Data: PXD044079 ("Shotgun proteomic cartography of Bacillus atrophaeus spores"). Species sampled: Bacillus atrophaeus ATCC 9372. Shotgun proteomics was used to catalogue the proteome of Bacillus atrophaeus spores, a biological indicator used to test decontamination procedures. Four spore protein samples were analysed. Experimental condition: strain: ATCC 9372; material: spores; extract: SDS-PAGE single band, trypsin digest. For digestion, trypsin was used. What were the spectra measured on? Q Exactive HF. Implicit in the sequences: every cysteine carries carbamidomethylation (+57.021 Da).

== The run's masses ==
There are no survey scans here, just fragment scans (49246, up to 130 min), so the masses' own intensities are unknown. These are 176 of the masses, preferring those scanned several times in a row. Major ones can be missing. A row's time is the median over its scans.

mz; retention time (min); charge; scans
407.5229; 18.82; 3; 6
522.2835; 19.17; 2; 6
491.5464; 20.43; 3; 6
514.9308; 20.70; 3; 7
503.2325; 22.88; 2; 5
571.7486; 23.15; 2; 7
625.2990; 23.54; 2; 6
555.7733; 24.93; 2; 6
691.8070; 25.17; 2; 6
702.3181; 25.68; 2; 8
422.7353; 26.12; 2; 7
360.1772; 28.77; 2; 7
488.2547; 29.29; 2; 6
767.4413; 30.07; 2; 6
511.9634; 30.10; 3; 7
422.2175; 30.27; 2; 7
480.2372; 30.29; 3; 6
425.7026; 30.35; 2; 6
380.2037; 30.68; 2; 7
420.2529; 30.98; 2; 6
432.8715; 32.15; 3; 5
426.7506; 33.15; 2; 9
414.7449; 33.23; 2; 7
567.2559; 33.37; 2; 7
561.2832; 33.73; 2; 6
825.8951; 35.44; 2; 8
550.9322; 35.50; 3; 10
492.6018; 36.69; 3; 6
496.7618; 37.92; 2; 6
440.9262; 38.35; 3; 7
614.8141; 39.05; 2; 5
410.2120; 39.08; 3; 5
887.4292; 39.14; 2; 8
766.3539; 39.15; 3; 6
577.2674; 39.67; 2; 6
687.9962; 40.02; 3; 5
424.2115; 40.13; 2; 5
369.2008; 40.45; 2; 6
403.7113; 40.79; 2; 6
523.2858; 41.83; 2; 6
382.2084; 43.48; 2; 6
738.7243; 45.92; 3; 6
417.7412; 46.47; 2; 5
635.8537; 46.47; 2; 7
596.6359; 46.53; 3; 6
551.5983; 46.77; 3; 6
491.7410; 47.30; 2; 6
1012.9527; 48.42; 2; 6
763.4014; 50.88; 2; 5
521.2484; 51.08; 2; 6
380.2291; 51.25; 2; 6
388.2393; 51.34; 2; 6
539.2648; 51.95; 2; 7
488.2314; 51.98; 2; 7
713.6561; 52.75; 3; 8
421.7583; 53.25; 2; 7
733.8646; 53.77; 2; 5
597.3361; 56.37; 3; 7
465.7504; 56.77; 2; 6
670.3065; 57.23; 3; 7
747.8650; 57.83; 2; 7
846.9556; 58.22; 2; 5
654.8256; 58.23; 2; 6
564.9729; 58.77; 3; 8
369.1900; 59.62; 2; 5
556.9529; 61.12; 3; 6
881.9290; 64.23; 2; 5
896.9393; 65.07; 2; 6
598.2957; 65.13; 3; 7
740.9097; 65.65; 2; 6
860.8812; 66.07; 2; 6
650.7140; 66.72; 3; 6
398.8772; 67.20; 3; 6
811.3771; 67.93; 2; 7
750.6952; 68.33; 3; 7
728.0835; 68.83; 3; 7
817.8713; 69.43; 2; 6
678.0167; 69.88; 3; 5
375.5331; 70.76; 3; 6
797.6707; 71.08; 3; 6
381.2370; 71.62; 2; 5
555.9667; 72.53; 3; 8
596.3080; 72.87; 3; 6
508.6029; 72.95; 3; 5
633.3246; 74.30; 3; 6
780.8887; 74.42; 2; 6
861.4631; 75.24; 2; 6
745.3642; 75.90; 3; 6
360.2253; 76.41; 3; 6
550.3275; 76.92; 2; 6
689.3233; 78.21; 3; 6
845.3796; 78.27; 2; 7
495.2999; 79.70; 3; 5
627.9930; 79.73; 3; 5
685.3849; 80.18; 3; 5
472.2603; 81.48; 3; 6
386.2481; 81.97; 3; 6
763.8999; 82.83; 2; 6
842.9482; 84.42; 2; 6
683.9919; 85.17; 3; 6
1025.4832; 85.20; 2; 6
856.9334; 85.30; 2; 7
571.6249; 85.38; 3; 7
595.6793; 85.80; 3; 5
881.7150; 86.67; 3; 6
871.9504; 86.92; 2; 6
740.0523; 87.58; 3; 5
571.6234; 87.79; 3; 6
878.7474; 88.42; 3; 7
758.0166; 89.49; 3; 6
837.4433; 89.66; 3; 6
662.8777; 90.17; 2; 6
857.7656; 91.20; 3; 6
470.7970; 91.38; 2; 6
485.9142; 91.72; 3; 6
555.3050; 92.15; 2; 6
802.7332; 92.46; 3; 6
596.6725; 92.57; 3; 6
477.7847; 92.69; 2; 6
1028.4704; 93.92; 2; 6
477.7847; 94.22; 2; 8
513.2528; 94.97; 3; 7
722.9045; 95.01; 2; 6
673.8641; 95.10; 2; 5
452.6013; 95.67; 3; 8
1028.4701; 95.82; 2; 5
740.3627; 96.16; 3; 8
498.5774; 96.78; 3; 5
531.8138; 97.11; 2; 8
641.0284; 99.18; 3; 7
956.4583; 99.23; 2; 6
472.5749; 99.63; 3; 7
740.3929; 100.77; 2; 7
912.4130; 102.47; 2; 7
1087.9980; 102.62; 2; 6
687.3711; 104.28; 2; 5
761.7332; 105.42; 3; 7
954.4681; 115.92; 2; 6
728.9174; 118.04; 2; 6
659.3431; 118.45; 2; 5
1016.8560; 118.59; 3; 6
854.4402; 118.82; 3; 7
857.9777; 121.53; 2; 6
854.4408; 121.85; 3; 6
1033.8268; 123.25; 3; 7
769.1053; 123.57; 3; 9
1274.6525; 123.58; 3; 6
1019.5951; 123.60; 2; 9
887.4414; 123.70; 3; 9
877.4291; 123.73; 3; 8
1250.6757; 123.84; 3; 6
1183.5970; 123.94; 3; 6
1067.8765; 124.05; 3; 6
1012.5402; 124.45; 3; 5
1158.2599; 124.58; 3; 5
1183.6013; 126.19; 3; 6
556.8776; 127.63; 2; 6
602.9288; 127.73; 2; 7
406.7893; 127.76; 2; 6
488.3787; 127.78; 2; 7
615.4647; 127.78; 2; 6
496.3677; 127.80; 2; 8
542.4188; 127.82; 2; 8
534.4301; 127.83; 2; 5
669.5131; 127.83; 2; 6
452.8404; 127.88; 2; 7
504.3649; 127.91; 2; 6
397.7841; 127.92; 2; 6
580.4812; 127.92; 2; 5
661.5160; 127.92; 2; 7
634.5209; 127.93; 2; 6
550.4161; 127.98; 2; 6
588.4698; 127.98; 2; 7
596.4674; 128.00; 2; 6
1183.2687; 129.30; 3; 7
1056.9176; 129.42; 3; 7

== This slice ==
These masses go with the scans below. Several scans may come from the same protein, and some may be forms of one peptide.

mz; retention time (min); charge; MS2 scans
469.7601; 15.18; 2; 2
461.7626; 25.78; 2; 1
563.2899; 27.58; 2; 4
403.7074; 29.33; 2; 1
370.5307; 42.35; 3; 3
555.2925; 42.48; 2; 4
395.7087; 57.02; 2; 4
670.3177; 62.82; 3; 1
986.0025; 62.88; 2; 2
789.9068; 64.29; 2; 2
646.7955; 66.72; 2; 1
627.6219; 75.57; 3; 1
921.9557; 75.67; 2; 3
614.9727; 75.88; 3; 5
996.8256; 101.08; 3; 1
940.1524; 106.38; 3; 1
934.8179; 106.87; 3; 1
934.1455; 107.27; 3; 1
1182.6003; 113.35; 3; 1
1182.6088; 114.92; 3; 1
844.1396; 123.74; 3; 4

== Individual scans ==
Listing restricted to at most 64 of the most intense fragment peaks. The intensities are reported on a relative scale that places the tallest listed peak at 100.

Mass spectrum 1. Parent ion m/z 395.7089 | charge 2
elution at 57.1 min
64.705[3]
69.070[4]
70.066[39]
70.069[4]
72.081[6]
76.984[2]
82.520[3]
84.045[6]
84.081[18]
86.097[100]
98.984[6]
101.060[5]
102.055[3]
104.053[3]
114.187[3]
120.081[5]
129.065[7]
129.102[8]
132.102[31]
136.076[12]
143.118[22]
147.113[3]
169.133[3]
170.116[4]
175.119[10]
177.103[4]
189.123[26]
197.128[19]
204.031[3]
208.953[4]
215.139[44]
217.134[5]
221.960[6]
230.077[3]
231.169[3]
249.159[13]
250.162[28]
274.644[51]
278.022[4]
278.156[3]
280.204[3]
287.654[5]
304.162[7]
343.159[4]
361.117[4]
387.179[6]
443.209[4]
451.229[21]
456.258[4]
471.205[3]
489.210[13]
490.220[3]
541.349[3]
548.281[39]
Match: KMNDIGL (good)
From: YtfJ (BATR1942_12485, A0ABN3ZEK2)
Ions assigned: y1 = 132.102, y2 = 189.123, b4 = 489.210, b4-H2O = 471.205, int. NDI = 343.159, int. MND = 361.117, Imm-K-NH3 = 84.081, Imm-L/I = 86.097, Imm-M = 104.053

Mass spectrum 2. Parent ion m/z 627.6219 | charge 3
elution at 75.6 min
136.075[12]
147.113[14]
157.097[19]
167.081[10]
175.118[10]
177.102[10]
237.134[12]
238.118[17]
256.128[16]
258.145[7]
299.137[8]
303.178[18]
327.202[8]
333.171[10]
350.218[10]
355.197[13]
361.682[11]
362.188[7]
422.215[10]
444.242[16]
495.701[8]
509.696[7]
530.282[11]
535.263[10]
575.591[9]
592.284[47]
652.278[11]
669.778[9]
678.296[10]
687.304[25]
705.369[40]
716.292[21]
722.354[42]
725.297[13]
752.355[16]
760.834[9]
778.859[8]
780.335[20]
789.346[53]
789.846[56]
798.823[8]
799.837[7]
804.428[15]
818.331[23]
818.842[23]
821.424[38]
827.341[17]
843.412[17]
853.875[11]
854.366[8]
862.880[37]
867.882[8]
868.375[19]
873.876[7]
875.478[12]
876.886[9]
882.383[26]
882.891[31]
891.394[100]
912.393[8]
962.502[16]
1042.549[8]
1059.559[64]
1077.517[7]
Match: VGFGFAAGGSEFGSKPAEK with a calcium ion in place of two protons (+37.947 Da) (unlocalised) (tentative)
From: YtfJ (BATR1942_12485, A0ABN3ZEK2), if the peptide is right
Ions assigned: y1 = 147.113, y4 = 444.242, y14++ = 687.304, y15++ = 760.834, y16++ = 789.346, y17++ = 862.880, y17+++ = 575.591, y18++ = 891.394, b2 = 157.097, b18++ = 867.882, y2-H2O = 258.145, y14-H2O++ = 678.296, y16-H2O++ = 780.335, y17-H2O++ = 853.875, y17-NH3++ = 854.366, y18-H2O++ = 882.383, y18-NH3++ = 882.891, y16++ M+1 = 789.846

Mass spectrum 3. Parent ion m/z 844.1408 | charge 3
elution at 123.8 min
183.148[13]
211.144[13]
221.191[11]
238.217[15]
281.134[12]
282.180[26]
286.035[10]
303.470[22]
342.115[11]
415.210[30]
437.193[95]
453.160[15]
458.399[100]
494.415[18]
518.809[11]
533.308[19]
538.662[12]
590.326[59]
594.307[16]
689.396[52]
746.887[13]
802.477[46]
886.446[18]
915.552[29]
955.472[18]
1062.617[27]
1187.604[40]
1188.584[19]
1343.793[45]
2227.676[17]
Match: LPFGGGSGGGVSITPIAFLIVGTTGVR (good)
From: YtfJ (BATR1942_12485, A0ABN3ZEK2)
Ions assigned: y5 = 533.308, y6 = 590.326, y7 = 689.396, y8 = 802.477, y9 = 915.552, y10 = 1062.617, y13 = 1343.793, b2 = 211.144, b11 = 886.446, b14 = 1187.604, b12-H2O = 955.472, a2 = 183.148, int. PIA = 282.180

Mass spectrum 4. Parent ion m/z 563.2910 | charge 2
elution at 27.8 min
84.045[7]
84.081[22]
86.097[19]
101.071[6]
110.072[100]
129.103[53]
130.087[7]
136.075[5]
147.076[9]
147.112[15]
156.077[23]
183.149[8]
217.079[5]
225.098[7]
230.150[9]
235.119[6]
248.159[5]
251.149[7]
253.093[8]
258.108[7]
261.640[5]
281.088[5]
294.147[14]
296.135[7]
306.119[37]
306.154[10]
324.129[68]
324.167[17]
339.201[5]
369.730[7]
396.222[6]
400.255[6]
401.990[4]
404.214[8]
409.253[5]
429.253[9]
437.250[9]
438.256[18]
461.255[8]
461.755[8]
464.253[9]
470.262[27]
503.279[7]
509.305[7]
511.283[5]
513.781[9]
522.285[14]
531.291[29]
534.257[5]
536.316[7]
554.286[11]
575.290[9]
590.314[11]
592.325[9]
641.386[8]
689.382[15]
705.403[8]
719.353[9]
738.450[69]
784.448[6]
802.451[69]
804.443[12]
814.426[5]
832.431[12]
Match: ADHPIQGLM[Oxidation]K (firm)
From: YtfJ (BATR1942_12485, A0ABN3ZEK2)
Ions assigned: y1 = 147.112, y2 = 294.147, y4 = 464.253, y6 = 705.403, y7 = 802.451, y8++ = 470.262, b3 = 324.129, b5 = 534.257, b7 = 719.353, b8 = 832.431, y1-H2O = 129.103, y1-NH3 = 130.087, y2-CH4SO = 230.150, y4-CH4SO = 400.255, y5-NH3 = 575.290, y7-CH4SO = 738.450, y8-CH4SO++ = 438.256, b3-H2O = 306.119, b8-H2O = 814.426, a3 = 296.135, parent-CH4SO++ = 531.291, parent-H2O++ = 554.286, int. DH-CO = 225.098, int. HP = 235.119, int. DH = 253.093, int. PIQ = 339.201, int. PIQG = 396.222, int. PIQGL = 509.305, Imm-Q-NH3 = 84.045, Imm-K-NH3 = 84.081, Imm-L/I = 86.097, Imm-Q = 101.071, Imm-H = 110.072

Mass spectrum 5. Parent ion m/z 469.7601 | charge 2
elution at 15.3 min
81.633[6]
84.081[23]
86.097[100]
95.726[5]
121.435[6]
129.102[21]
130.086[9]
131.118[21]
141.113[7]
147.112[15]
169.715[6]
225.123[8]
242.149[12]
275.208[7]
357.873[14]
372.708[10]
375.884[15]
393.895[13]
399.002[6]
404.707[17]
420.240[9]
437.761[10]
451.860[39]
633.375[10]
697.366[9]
Match: IQQM[Oxidation]FKK (good)
From: YtfJ (BATR1942_12485, A0ABN3ZEK2)
Ions assigned: y1 = 147.112, y2 = 275.208, y5 = 697.366, b2 = 242.149, y1-H2O = 129.102, y1-NH3 = 130.086, y5-CH4SO = 633.375, y6-NH3++ = 404.707, b2-NH3 = 225.123, parent-CH4SO++ = 437.761, Imm-K-NH3 = 84.081, Imm-L/I = 86.097

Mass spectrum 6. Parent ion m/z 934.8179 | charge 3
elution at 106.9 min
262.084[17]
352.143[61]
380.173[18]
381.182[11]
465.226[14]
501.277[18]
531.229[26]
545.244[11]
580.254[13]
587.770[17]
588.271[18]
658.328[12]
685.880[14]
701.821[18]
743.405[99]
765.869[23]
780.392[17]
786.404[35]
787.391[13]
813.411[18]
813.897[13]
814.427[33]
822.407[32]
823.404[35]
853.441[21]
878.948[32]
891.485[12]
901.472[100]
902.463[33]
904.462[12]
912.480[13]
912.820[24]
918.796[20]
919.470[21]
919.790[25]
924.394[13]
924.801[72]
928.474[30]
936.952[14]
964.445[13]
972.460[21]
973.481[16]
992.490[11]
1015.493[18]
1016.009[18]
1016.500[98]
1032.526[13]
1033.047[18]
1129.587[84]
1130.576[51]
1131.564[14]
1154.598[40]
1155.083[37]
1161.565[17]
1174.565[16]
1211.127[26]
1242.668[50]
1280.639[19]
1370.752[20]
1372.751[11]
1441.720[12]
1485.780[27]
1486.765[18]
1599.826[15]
Match: MLHLDENTHLIDKLLDSAPQTIER (good)
From: YtfJ (BATR1942_12485, A0ABN3ZEK2)
Ions assigned: y6 = 743.405, y7 = 814.427, y8 = 901.472, y9 = 1016.500, y10 = 1129.587, y11 = 1242.668, y12 = 1370.752, y12++ = 685.880, y13 = 1485.780, y20++ = 1154.598, y21++ = 1211.127, y22+++ = 853.441, y4-NH3 = 501.277

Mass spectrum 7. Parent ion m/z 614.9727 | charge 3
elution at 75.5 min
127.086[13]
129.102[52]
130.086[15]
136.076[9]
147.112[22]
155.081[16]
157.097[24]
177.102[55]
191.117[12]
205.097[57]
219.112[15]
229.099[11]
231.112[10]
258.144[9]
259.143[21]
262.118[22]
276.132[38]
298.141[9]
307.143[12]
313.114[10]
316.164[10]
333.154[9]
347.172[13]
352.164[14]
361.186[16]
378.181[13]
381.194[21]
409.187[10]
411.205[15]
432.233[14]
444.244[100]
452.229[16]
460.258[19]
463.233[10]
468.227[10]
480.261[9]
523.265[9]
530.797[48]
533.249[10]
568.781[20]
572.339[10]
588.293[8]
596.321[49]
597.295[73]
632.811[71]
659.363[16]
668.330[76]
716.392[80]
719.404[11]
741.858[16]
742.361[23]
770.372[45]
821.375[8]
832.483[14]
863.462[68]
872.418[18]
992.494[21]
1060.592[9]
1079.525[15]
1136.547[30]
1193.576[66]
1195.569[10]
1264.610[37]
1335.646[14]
Match: VGFGFAAGGSEFGSKPAEK (firm)
From: YtfJ (BATR1942_12485, A0ABN3ZEK2)
Ions assigned: y1 = 147.112, y4 = 444.244, y5 = 572.339, y7 = 716.392, y8 = 863.462, y8++ = 432.233, y9 = 992.494, y10 = 1079.525, y11 = 1136.547, y11++ = 568.781, y12 = 1193.576, y12++ = 597.295, y13 = 1264.610, y13++ = 632.811, y14 = 1335.646, y14++ = 668.330, y15++ = 741.858, y16++ = 770.372, y18++ = 872.418, b2 = 157.097, b4 = 361.186, y1-NH3 = 130.086, y2-H2O = 258.144, a2 = 129.102, int. GF-CO = 177.102, int. FA-CO = 191.117, int. GF = 205.097, int. FA = 219.112, int. GFG = 262.118, int. GFA = 276.132, int. PAE = 298.141, int. GFAA = 347.172, int. FGF = 352.164, int. GFGF = 409.187, y15++ M+1 = 742.361

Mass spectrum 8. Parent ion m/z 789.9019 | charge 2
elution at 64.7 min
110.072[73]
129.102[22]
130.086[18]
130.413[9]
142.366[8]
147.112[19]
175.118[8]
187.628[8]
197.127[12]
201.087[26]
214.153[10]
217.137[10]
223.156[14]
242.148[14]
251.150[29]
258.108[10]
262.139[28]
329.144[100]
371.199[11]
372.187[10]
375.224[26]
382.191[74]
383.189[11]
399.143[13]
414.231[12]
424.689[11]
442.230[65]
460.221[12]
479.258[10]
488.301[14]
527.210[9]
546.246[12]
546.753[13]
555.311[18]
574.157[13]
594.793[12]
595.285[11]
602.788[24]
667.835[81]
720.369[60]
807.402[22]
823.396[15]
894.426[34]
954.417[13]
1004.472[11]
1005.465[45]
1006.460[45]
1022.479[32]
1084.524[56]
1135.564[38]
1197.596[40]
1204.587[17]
Match: MLHLDENTHLIDK (firm)
From: YtfJ (BATR1942_12485, A0ABN3ZEK2)
Ions assigned: y1 = 147.112, y2 = 262.139, y3 = 375.224, y4 = 488.301, y9 = 1084.524, y10 = 1197.596, y11++ = 667.835, b3 = 382.191, b8 = 954.417, b9++ = 546.246, b10 = 1204.587, b10++ = 602.788, y1-H2O = 129.102, y1-NH3 = 130.086, a2 = 217.137, int. LHLD = 479.258, Imm-H = 110.072, b9++ M+1 = 546.753

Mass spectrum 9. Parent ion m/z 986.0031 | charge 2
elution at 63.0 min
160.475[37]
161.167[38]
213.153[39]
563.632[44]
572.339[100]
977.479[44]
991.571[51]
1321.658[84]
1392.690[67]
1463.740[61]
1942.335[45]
Against scan 7, this peptide measures about 128.10 Da heavier. Moved by the same mass: that scan's y4 to 572.339 (y5 here), y8 to 991.571 (y9 here), y12 to 1321.658 (y13 here), y13 to 1392.690 (y14 here), y14 to 1463.740 (y15 here).
Match: VGFGFAAGGSEFGSKPAEKK (good)
From: YtfJ (BATR1942_12485, A0ABN3ZEK2)
Ions assigned: y5 = 572.339, y9 = 991.571, y13 = 1321.658, y14 = 1392.690, y15 = 1463.740, parent-NH3++ = 977.479

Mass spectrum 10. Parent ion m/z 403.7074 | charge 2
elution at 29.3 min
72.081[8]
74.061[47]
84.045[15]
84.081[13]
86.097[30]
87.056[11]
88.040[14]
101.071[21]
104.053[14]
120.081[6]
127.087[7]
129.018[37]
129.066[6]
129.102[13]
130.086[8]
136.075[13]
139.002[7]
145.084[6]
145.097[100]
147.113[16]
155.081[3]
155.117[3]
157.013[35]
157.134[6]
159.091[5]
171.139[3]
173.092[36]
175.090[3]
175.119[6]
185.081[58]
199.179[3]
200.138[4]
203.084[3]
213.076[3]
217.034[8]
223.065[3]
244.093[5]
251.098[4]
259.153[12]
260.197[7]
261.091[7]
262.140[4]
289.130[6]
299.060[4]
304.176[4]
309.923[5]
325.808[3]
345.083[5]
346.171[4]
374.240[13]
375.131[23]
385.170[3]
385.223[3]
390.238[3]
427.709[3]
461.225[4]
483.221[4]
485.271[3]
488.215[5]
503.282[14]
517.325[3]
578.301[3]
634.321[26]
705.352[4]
Match: TAMENLK (firm)
From: YtfJ (BATR1942_12485, A0ABN3ZEK2)
Ions assigned: y1 = 147.113, y2 = 260.197, y3 = 374.240, y4 = 503.282, y5 = 634.321, y6 = 705.352, b2 = 173.092, y1-H2O = 129.102, y1-NH3 = 130.086, y4-H2O = 485.271, b2-H2O = 155.081, a1 = 74.061, a2 = 145.097, int. AM-CO = 175.090, int. AM = 203.084, int. EN = 244.093, int. ME = 261.091, int. MEN = 375.131, int. MENL = 488.215, Imm-E-H2O = 84.045, Imm-K-NH3 = 84.081, Imm-L/I = 86.097, Imm-N = 87.056, Imm-M = 104.053

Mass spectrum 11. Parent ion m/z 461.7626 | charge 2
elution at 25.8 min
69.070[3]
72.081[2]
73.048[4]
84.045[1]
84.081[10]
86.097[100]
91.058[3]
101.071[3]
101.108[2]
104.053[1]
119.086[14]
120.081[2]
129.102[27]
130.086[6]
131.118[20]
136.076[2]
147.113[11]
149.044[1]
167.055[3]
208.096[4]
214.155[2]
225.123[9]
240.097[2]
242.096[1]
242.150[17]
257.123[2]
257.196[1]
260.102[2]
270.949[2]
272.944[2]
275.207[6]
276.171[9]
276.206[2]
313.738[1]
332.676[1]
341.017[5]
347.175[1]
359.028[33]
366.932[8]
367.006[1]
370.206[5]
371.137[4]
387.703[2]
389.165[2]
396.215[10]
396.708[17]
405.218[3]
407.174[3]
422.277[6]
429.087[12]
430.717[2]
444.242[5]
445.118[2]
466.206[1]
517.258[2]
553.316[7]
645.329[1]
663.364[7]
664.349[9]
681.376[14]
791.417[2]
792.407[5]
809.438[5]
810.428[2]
Relative to scan 5, the neutral mass is about 16.00 Da lighter. Recurring here: scan 5's b2, y1 and y2. Moved by the same mass: scan 5's y5 to 681.376.
Match: IQQMFKK (firm)
From: YtfJ (BATR1942_12485, A0ABN3ZEK2)
Ions assigned: y1 = 147.113, y2 = 275.207, y3 = 422.277, y4 = 553.316, y5 = 681.376, y6 = 809.438, y6++ = 405.218, b2 = 242.150, b3 = 370.206, y1-H2O = 129.102, y1-NH3 = 130.086, y2-H2O = 257.196, y5-NH3 = 664.349, y5-NH3++ = 332.676, y6-NH3 = 792.407, y6-NH3++ = 396.708, b2-NH3 = 225.123, a2 = 214.155, int. QQ = 257.123, int. FK = 276.171, int. QMF = 407.174, Imm-Q-NH3 = 84.045, Imm-K-NH3 = 84.081, Imm-L/I = 86.097, Imm-Q = 101.071, Imm-K = 101.108, Imm-M = 104.053, Imm-F = 120.081

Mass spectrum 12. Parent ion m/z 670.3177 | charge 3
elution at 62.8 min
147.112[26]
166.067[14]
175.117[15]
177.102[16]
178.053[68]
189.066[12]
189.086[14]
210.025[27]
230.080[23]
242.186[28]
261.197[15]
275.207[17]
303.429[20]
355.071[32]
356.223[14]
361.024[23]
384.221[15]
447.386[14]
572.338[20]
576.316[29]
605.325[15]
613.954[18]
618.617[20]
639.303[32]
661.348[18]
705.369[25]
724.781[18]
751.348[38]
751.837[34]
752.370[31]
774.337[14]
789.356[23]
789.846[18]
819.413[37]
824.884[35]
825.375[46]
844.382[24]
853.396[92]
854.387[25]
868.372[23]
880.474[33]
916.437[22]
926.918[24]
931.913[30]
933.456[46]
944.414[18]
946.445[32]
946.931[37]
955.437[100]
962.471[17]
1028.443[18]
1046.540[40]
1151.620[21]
Match: VGFGFAAGGSEFGSKPAEKK and a calcium ion in place of two protons (+37.947 Da), position not fixed by the fragments (tentative)
From: YtfJ (BATR1942_12485, A0ABN3ZEK2), if the peptide is right
Ions assigned: y1 = 147.112, y2 = 275.207, y5 = 572.338, y15++ = 751.348, y16++ = 824.884, y17++ = 853.396, y18++ = 926.918, y19++ = 955.437, b19++ = 931.913, y17-H2O++ = 844.382, y19-NH3++ = 946.931, int. SKPA = 384.221

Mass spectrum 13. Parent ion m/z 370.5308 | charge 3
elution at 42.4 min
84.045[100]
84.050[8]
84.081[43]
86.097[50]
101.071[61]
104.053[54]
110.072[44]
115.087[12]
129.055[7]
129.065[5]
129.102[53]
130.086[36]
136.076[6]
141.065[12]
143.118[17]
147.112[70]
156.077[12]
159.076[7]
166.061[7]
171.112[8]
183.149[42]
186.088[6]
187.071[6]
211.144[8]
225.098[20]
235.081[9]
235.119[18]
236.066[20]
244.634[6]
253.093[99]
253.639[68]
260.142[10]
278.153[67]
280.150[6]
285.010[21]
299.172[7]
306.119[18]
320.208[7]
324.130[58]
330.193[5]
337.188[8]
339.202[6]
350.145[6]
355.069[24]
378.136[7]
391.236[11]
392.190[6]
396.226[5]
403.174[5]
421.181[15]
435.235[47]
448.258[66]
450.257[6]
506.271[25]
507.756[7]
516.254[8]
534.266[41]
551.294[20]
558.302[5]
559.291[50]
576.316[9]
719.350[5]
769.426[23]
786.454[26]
Relative to scan 4, the neutral mass is about 16.00 Da lighter. Shared peaks include that scan's b3, b5, b7 and y1. Shifted by that mass: scan 4's y2 to 278.153, y4 to 448.258, y7 to 786.454.
Match: ADHPIQGLMK (firm)
From: YtfJ (BATR1942_12485, A0ABN3ZEK2)
Ions assigned: y1 = 147.112, y2 = 278.153, y3 = 391.236, y4 = 448.258, y5 = 576.316, y7 = 786.454, b2 = 187.071, b3 = 324.130, b4 = 421.181, b5 = 534.266, b7 = 719.350, y1-H2O = 129.102, y1-NH3 = 130.086, y2-H2O = 260.142, y5-NH3 = 559.291, y5-NH3++ = 280.150, y7-NH3 = 769.426, b3-H2O = 306.119, b4-H2O = 403.174, b5-H2O = 516.254, a2 = 159.076, a5 = 506.271, int. GL-CO = 143.118, int. GL = 171.112, int. PI-CO = 183.149, int. QG = 186.088, int. PI = 211.144, int. DH-CO = 225.098, int. HP = 235.119, int. DH = 253.093, int. IQG = 299.172, int. PIQ = 339.202, int. DHP = 350.145, int. PIQG = 396.226, Imm-Q-NH3 = 84.045, Imm-K-NH3 = 84.081, Imm-L/I = 86.097, Imm-Q = 101.071, Imm-M = 104.053, Imm-H = 110.072

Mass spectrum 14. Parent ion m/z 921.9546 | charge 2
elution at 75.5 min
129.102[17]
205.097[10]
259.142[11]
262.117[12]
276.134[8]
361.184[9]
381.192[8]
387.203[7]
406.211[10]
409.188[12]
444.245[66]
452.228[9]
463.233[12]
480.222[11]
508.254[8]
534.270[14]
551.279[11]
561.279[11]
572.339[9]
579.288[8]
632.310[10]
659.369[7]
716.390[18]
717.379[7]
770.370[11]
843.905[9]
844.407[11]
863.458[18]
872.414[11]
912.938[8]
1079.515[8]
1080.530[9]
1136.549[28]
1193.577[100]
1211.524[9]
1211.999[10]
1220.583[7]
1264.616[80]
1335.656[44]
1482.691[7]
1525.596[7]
The same neutral mass as scan 7, at another charge and at about the same time. Recurring here: that scan's y7, y8, y11, y12, y13, y14, y16++ and y18++.
Match: VGFGFAAGGSEFGSKPAEK (firm)
From: YtfJ (BATR1942_12485, A0ABN3ZEK2)
Ions assigned: y4 = 444.245, y5 = 572.339, y6 = 659.369, y7 = 716.390, y8 = 863.458, y11 = 1136.549, y12 = 1193.577, y13 = 1264.616, y14 = 1335.656, y16++ = 770.370, y17++ = 843.905, y18++ = 872.414, b4 = 361.184, b5 = 508.254, b6 = 579.288, b6-H2O = 561.279, b7-H2O = 632.310, a2 = 129.102, parent-H2O++ = 912.938, int. GF = 205.097, int. GFG = 262.117, int. GFA = 276.134, int. GFGF = 409.188, y17++ M+1 = 844.407

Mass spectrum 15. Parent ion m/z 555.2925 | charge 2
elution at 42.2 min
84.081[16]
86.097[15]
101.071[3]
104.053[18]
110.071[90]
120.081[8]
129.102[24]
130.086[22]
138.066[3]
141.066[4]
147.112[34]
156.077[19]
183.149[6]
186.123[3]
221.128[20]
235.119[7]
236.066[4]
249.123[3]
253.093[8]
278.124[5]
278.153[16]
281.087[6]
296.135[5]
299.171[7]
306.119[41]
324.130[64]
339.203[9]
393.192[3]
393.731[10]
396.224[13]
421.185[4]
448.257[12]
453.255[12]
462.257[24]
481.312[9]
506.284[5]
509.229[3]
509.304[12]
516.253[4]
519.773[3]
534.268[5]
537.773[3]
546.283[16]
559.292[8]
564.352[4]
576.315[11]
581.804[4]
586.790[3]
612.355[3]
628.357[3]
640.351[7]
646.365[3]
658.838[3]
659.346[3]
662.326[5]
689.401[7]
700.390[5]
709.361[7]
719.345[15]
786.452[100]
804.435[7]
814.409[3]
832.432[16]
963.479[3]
The same neutral mass as scan 13, in a different charge state and at about the same time. The peaks in common include scan 13's b4, b5, b7, y1, y2, y4, y5 and y7.
Match: ADHPIQGLMK (firm)
From: YtfJ (BATR1942_12485, A0ABN3ZEK2)
Ions assigned: y1 = 147.112, y2 = 278.153, y4 = 448.257, y5 = 576.315, y6 = 689.401, y7 = 786.452, y7++ = 393.731, y8++ = 462.257, y9++ = 519.773, b3 = 324.130, b4 = 421.185, b5 = 534.268, b6 = 662.326, b7 = 719.345, b8 = 832.432, b9 = 963.479, y1-H2O = 129.102, y1-NH3 = 130.086, y5-NH3 = 559.292, b3-H2O = 306.119, b5-H2O = 516.253, b8-H2O = 814.409, a3 = 296.135, a8 = 804.435, parent-H2O++ = 546.283, int. HP = 235.119, int. DH = 253.093, int. IQG = 299.171, int. PIQ = 339.203, int. PIQG = 396.224, int. PIQGL = 509.304, int. PIQGLM = 640.351, Imm-K-NH3 = 84.081, Imm-L/I = 86.097, Imm-Q = 101.071, Imm-M = 104.053, Imm-H = 110.071

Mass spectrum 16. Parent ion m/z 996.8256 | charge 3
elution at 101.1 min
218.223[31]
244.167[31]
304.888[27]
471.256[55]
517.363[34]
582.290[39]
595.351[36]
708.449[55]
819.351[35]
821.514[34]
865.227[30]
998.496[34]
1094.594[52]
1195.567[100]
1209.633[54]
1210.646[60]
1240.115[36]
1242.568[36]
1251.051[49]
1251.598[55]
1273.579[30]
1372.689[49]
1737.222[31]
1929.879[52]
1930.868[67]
Match: GVSNIQPYTVGEGDAQYDASDIILTHPK (good)
From: Capsid protein PBSZ phage (BATR1942_03955, A0ABN3Z7F6)
Ions assigned: y2 = 244.167, y5 = 595.351, y6 = 708.449, y7 = 821.514, y10 = 1094.594, y11 = 1209.633, y12 = 1372.689, y18 = 1929.879, y22++ = 1195.567, b5 = 471.256, b6-NH3 = 582.290, y11 M+1 = 1210.646, y18 M+1 = 1930.868

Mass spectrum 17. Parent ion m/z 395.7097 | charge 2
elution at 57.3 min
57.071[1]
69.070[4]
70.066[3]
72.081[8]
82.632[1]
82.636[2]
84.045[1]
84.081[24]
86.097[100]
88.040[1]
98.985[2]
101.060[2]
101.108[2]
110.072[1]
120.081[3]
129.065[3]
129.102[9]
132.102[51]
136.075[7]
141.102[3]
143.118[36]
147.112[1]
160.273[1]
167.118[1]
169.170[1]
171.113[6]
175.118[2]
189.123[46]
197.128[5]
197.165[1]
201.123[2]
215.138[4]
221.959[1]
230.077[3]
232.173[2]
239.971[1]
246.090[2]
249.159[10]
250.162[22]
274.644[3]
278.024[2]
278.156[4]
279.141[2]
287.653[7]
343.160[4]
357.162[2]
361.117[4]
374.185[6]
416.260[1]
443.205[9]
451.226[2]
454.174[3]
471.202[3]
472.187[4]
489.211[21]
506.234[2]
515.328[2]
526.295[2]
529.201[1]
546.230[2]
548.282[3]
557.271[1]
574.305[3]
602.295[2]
The same precursor as scan 1 and at about the same time. Recurring here: that scan's b4, y1 and y2.
Match: KMNDIGL (firm)
From: YtfJ (BATR1942_12485, A0ABN3ZEK2)
Ions assigned: y1 = 132.102, y2 = 189.123, b3 = 374.185, b4 = 489.211, b5 = 602.295, y2-H2O = 171.113, b3-NH3 = 357.162, b4-H2O = 471.202, b4-NH3 = 472.187, a1 = 101.108, int. ND = 230.077, int. MN = 246.090, int. NDI = 343.160, int. MND = 361.117, Imm-K-NH3 = 84.081, Imm-L/I = 86.097, Imm-D = 88.040

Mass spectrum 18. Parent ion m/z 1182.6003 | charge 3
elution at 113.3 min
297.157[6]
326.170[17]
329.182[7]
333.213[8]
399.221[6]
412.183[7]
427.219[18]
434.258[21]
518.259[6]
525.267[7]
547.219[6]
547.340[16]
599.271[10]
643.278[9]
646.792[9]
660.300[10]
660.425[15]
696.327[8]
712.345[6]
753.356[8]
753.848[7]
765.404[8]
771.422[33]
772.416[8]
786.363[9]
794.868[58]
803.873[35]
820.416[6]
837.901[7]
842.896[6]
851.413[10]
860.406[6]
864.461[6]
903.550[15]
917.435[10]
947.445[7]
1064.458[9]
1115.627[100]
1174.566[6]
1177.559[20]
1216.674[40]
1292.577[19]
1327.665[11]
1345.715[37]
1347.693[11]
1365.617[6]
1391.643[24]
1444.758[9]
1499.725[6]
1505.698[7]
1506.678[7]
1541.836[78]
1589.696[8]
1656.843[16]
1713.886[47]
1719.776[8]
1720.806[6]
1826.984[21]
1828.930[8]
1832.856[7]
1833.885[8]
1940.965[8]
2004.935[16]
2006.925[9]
Match: TAMENLKEM[Oxidation]IDVNTIIGDPVETPDGSVILTVSK (firm)
From: YtfJ (BATR1942_12485, A0ABN3ZEK2)
Ions assigned: y3 = 333.213, y4 = 434.258, y5 = 547.340, y6 = 660.425, y9 = 903.550, y11 = 1115.627, y12 = 1216.674, y13 = 1345.715, y15 = 1541.836, y15++ = 771.422, y16 = 1656.843, y17 = 1713.886, y18 = 1826.984, b5 = 547.219, b6 = 660.300, b8 = 917.435, b9 = 1064.458, b10 = 1177.559, b11 = 1292.577, b11++ = 646.792, b12 = 1391.643, b12++ = 696.327, b13 = 1505.698, b13++ = 753.356, b14++ = 803.873, b15++ = 860.406, b18 = 2004.935, y16-NH3++ = 820.416, b6-NH3 = 643.278, b14-NH3 = 1589.696, b14-H2O++ = 794.868, b15-H2O++ = 851.413, b18-CH4SO = 1940.965, int. PVE = 326.170, int. NTI = 329.182, int. IIGD = 399.221, int. PVET = 427.219, int. LKEM[Oxidation] = 518.259

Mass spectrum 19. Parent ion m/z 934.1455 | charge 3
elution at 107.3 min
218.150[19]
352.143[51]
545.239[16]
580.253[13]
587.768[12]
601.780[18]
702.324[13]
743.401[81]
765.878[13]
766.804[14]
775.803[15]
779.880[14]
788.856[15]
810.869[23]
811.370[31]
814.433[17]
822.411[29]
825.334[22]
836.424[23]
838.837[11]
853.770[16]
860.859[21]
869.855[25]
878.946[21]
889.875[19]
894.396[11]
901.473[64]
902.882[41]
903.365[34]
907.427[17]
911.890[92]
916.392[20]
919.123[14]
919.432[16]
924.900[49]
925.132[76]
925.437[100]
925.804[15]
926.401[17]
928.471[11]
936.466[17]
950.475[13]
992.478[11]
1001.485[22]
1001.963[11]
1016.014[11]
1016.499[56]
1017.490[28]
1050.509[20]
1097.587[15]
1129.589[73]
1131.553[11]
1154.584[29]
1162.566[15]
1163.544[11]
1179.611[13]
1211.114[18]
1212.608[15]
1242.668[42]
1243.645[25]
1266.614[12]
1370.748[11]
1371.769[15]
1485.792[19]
Match: no reliable match

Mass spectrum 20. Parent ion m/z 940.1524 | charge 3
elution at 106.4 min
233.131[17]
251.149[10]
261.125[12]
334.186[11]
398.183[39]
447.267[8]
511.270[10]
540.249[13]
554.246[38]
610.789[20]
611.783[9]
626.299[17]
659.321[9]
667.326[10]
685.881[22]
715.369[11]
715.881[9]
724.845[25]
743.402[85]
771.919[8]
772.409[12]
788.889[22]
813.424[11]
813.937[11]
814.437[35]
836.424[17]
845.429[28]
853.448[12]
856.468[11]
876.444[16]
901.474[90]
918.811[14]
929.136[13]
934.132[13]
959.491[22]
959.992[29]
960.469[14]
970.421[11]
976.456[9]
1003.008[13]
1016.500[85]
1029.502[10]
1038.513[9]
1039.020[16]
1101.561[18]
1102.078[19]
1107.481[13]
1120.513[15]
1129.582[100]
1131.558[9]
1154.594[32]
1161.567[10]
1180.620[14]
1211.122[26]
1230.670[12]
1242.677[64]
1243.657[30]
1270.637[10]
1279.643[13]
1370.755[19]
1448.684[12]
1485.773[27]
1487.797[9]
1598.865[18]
Against scan 6, the neutral mass is about 16.00 Da heavier. The peaks in common include that scan's y9, y10, y11, y12, y12++, y13, y20++ and y21++.
Match: M[Oxidation]LHLDENTHLIDKLLDSAPQTIER (firm)
From: YtfJ (BATR1942_12485, A0ABN3ZEK2)
Ions assigned: y6 = 743.402, y7 = 814.437, y8 = 901.474, y9 = 1016.500, y10 = 1129.582, y11 = 1242.677, y12 = 1370.755, y12++ = 685.881, y13 = 1485.773, y14 = 1598.865, y15++ = 856.468, y20++ = 1154.594, y21++ = 1211.122, y22++ = 1279.643, b2 = 261.125, b3 = 398.183, b4 = 511.270, b5 = 626.299, b8 = 970.421, b9 = 1107.481, b9++ = 554.246, b10++ = 610.789, b11++ = 667.326, b12 = 1448.684, b12++ = 724.845, b13++ = 788.889, b14++ = 845.429, b16++ = 959.491, b17++ = 1003.008, b18++ = 1038.513, y22-H2O++ = 1270.637, b3-CH4SO = 334.186, b4-CH4SO = 447.267, b14-H2O++ = 836.424, b18-H2O++ = 1029.502, a2 = 233.131, parent-CH4SO+++ = 918.811, parent-H2O+++ = 934.132, int. LH = 251.149, b16++ M+1 = 959.992, b18++ M+1 = 1039.020

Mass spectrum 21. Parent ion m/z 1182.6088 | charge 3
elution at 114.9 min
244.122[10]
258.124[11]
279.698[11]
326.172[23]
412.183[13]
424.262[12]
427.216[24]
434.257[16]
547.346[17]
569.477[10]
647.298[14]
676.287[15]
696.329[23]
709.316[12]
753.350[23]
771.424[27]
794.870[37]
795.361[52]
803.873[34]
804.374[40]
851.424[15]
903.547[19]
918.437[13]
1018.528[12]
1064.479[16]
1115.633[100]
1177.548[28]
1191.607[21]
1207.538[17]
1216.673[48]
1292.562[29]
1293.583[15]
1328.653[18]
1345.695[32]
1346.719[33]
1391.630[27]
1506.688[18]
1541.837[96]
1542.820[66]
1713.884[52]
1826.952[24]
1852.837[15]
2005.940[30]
The same precursor as scan 18, but 2 min later. A modification may sit on another residue here, which would move the fragments between the two sites. The peaks in common include that scan's y9, y11, y12, y13, y15, y15++, y17 and y18.
Match: TAM[Oxidation]ENLKEMIDVNTIIGDPVETPDGSVILTVSK (good) / TAMENLKEM[Oxidation]IDVNTIIGDPVETPDGSVILTVSK (speculative)
From: YtfJ (BATR1942_12485, A0ABN3ZEK2)
Ions assigned for the leading candidate: y4 = 434.257, y5 = 547.346, y9 = 903.547, y11 = 1115.633, y12 = 1216.673, y13 = 1345.695, y15 = 1541.837, y15++ = 771.424, y17 = 1713.884, y18 = 1826.952, b6 = 676.287, b9 = 1064.479, b10 = 1177.548, b11 = 1292.562, b12 = 1391.630, b12++ = 696.329, b13++ = 753.350, b14++ = 803.873, b14-H2O++ = 794.870, b14-NH3++ = 795.361, b15-H2O++ = 851.424, int. PVE = 326.172, int. PVET = 427.216, b14++ M+1 = 804.374

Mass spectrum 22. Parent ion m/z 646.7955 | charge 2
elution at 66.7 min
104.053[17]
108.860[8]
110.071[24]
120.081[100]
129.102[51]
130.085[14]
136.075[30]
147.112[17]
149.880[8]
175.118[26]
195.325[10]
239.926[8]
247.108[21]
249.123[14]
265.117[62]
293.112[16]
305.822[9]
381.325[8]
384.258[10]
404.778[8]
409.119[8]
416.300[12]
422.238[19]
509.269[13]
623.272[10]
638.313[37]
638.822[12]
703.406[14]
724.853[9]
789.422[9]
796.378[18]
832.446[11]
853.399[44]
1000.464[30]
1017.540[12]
Match: EYFGSASEFQK (firm)
From: GMP reductase (guaC, A0ABM5M0Z8)
Ions assigned: y1 = 147.112, y3 = 422.238, y5 = 638.313, y7 = 796.378, y8 = 853.399, y9 = 1000.464, b2 = 293.112, y1-H2O = 129.102, y1-NH3 = 130.085, a2 = 265.117, Imm-F = 120.081, Imm-Y = 136.075

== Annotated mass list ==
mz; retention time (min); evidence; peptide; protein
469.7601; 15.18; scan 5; IQQM[Oxidation]FKK; YtfJ (A0ABN3ZEK2)
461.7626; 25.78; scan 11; IQQMFKK; YtfJ (A0ABN3ZEK2)
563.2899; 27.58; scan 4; ADHPIQGLM[Oxidation]K; YtfJ (A0ABN3ZEK2)
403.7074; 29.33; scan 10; TAMENLK; YtfJ (A0ABN3ZEK2)
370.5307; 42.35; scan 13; ADHPIQGLMK; YtfJ (A0ABN3ZEK2)
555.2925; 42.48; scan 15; ADHPIQGLMK; YtfJ (A0ABN3ZEK2)
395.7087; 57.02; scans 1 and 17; KMNDIGL; YtfJ (A0ABN3ZEK2)
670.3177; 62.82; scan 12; VGFGFAAGGSEFGSKPAEKK and a calcium ion in place of two protons (+37.947 Da), position not fixed by the fragments (only a guess); YtfJ (A0ABN3ZEK2), if the peptide is right
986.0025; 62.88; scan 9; VGFGFAAGGSEFGSKPAEKK; YtfJ (A0ABN3ZEK2)
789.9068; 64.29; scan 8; MLHLDENTHLIDK; YtfJ (A0ABN3ZEK2)
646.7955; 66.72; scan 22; EYFGSASEFQK; guaC
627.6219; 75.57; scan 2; VGFGFAAGGSEFGSKPAEK plus a calcium ion in place of two protons (+37.947 Da), site not determined (only a guess); YtfJ (A0ABN3ZEK2), if the peptide is right
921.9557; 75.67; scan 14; VGFGFAAGGSEFGSKPAEK; YtfJ (A0ABN3ZEK2)
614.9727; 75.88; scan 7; VGFGFAAGGSEFGSKPAEK; YtfJ (A0ABN3ZEK2)
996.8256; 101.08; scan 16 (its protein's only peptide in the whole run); GVSNIQPYTVGEGDAQYDASDIILTHPK; Capsid protein PBSZ phage (A0ABN3Z7F6) (rests on one peptide)
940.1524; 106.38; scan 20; M[Oxidation]LHLDENTHLIDKLLDSAPQTIER; YtfJ (A0ABN3ZEK2)
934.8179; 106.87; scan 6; MLHLDENTHLIDKLLDSAPQTIER; YtfJ (A0ABN3ZEK2)
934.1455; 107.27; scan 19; unassigned; -
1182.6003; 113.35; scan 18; TAMENLKEM[Oxidation]IDVNTIIGDPVETPDGSVILTVSK; YtfJ (A0ABN3ZEK2)
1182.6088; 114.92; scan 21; TAM[Oxidation]ENLKEMIDVNTIIGDPVETPDGSVILTVSK (site uncertain); YtfJ (A0ABN3ZEK2)
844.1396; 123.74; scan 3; LPFGGGSGGGVSITPIAFLIVGTTGVR; YtfJ (A0ABN3ZEK2)

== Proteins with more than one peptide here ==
- Scans 1, 3, 4, 5, 6, 7, 8, 9, 10, 11, 13, 14, 15, 17, 18, 20 and 21: 10 peptides of YtfJ (BATR1942_12485, A0ABN3ZEK2). These scans cover residues 2-64, 75-132 and 140-146 of its 146 residues. Scans 2 and 12 may belong here too.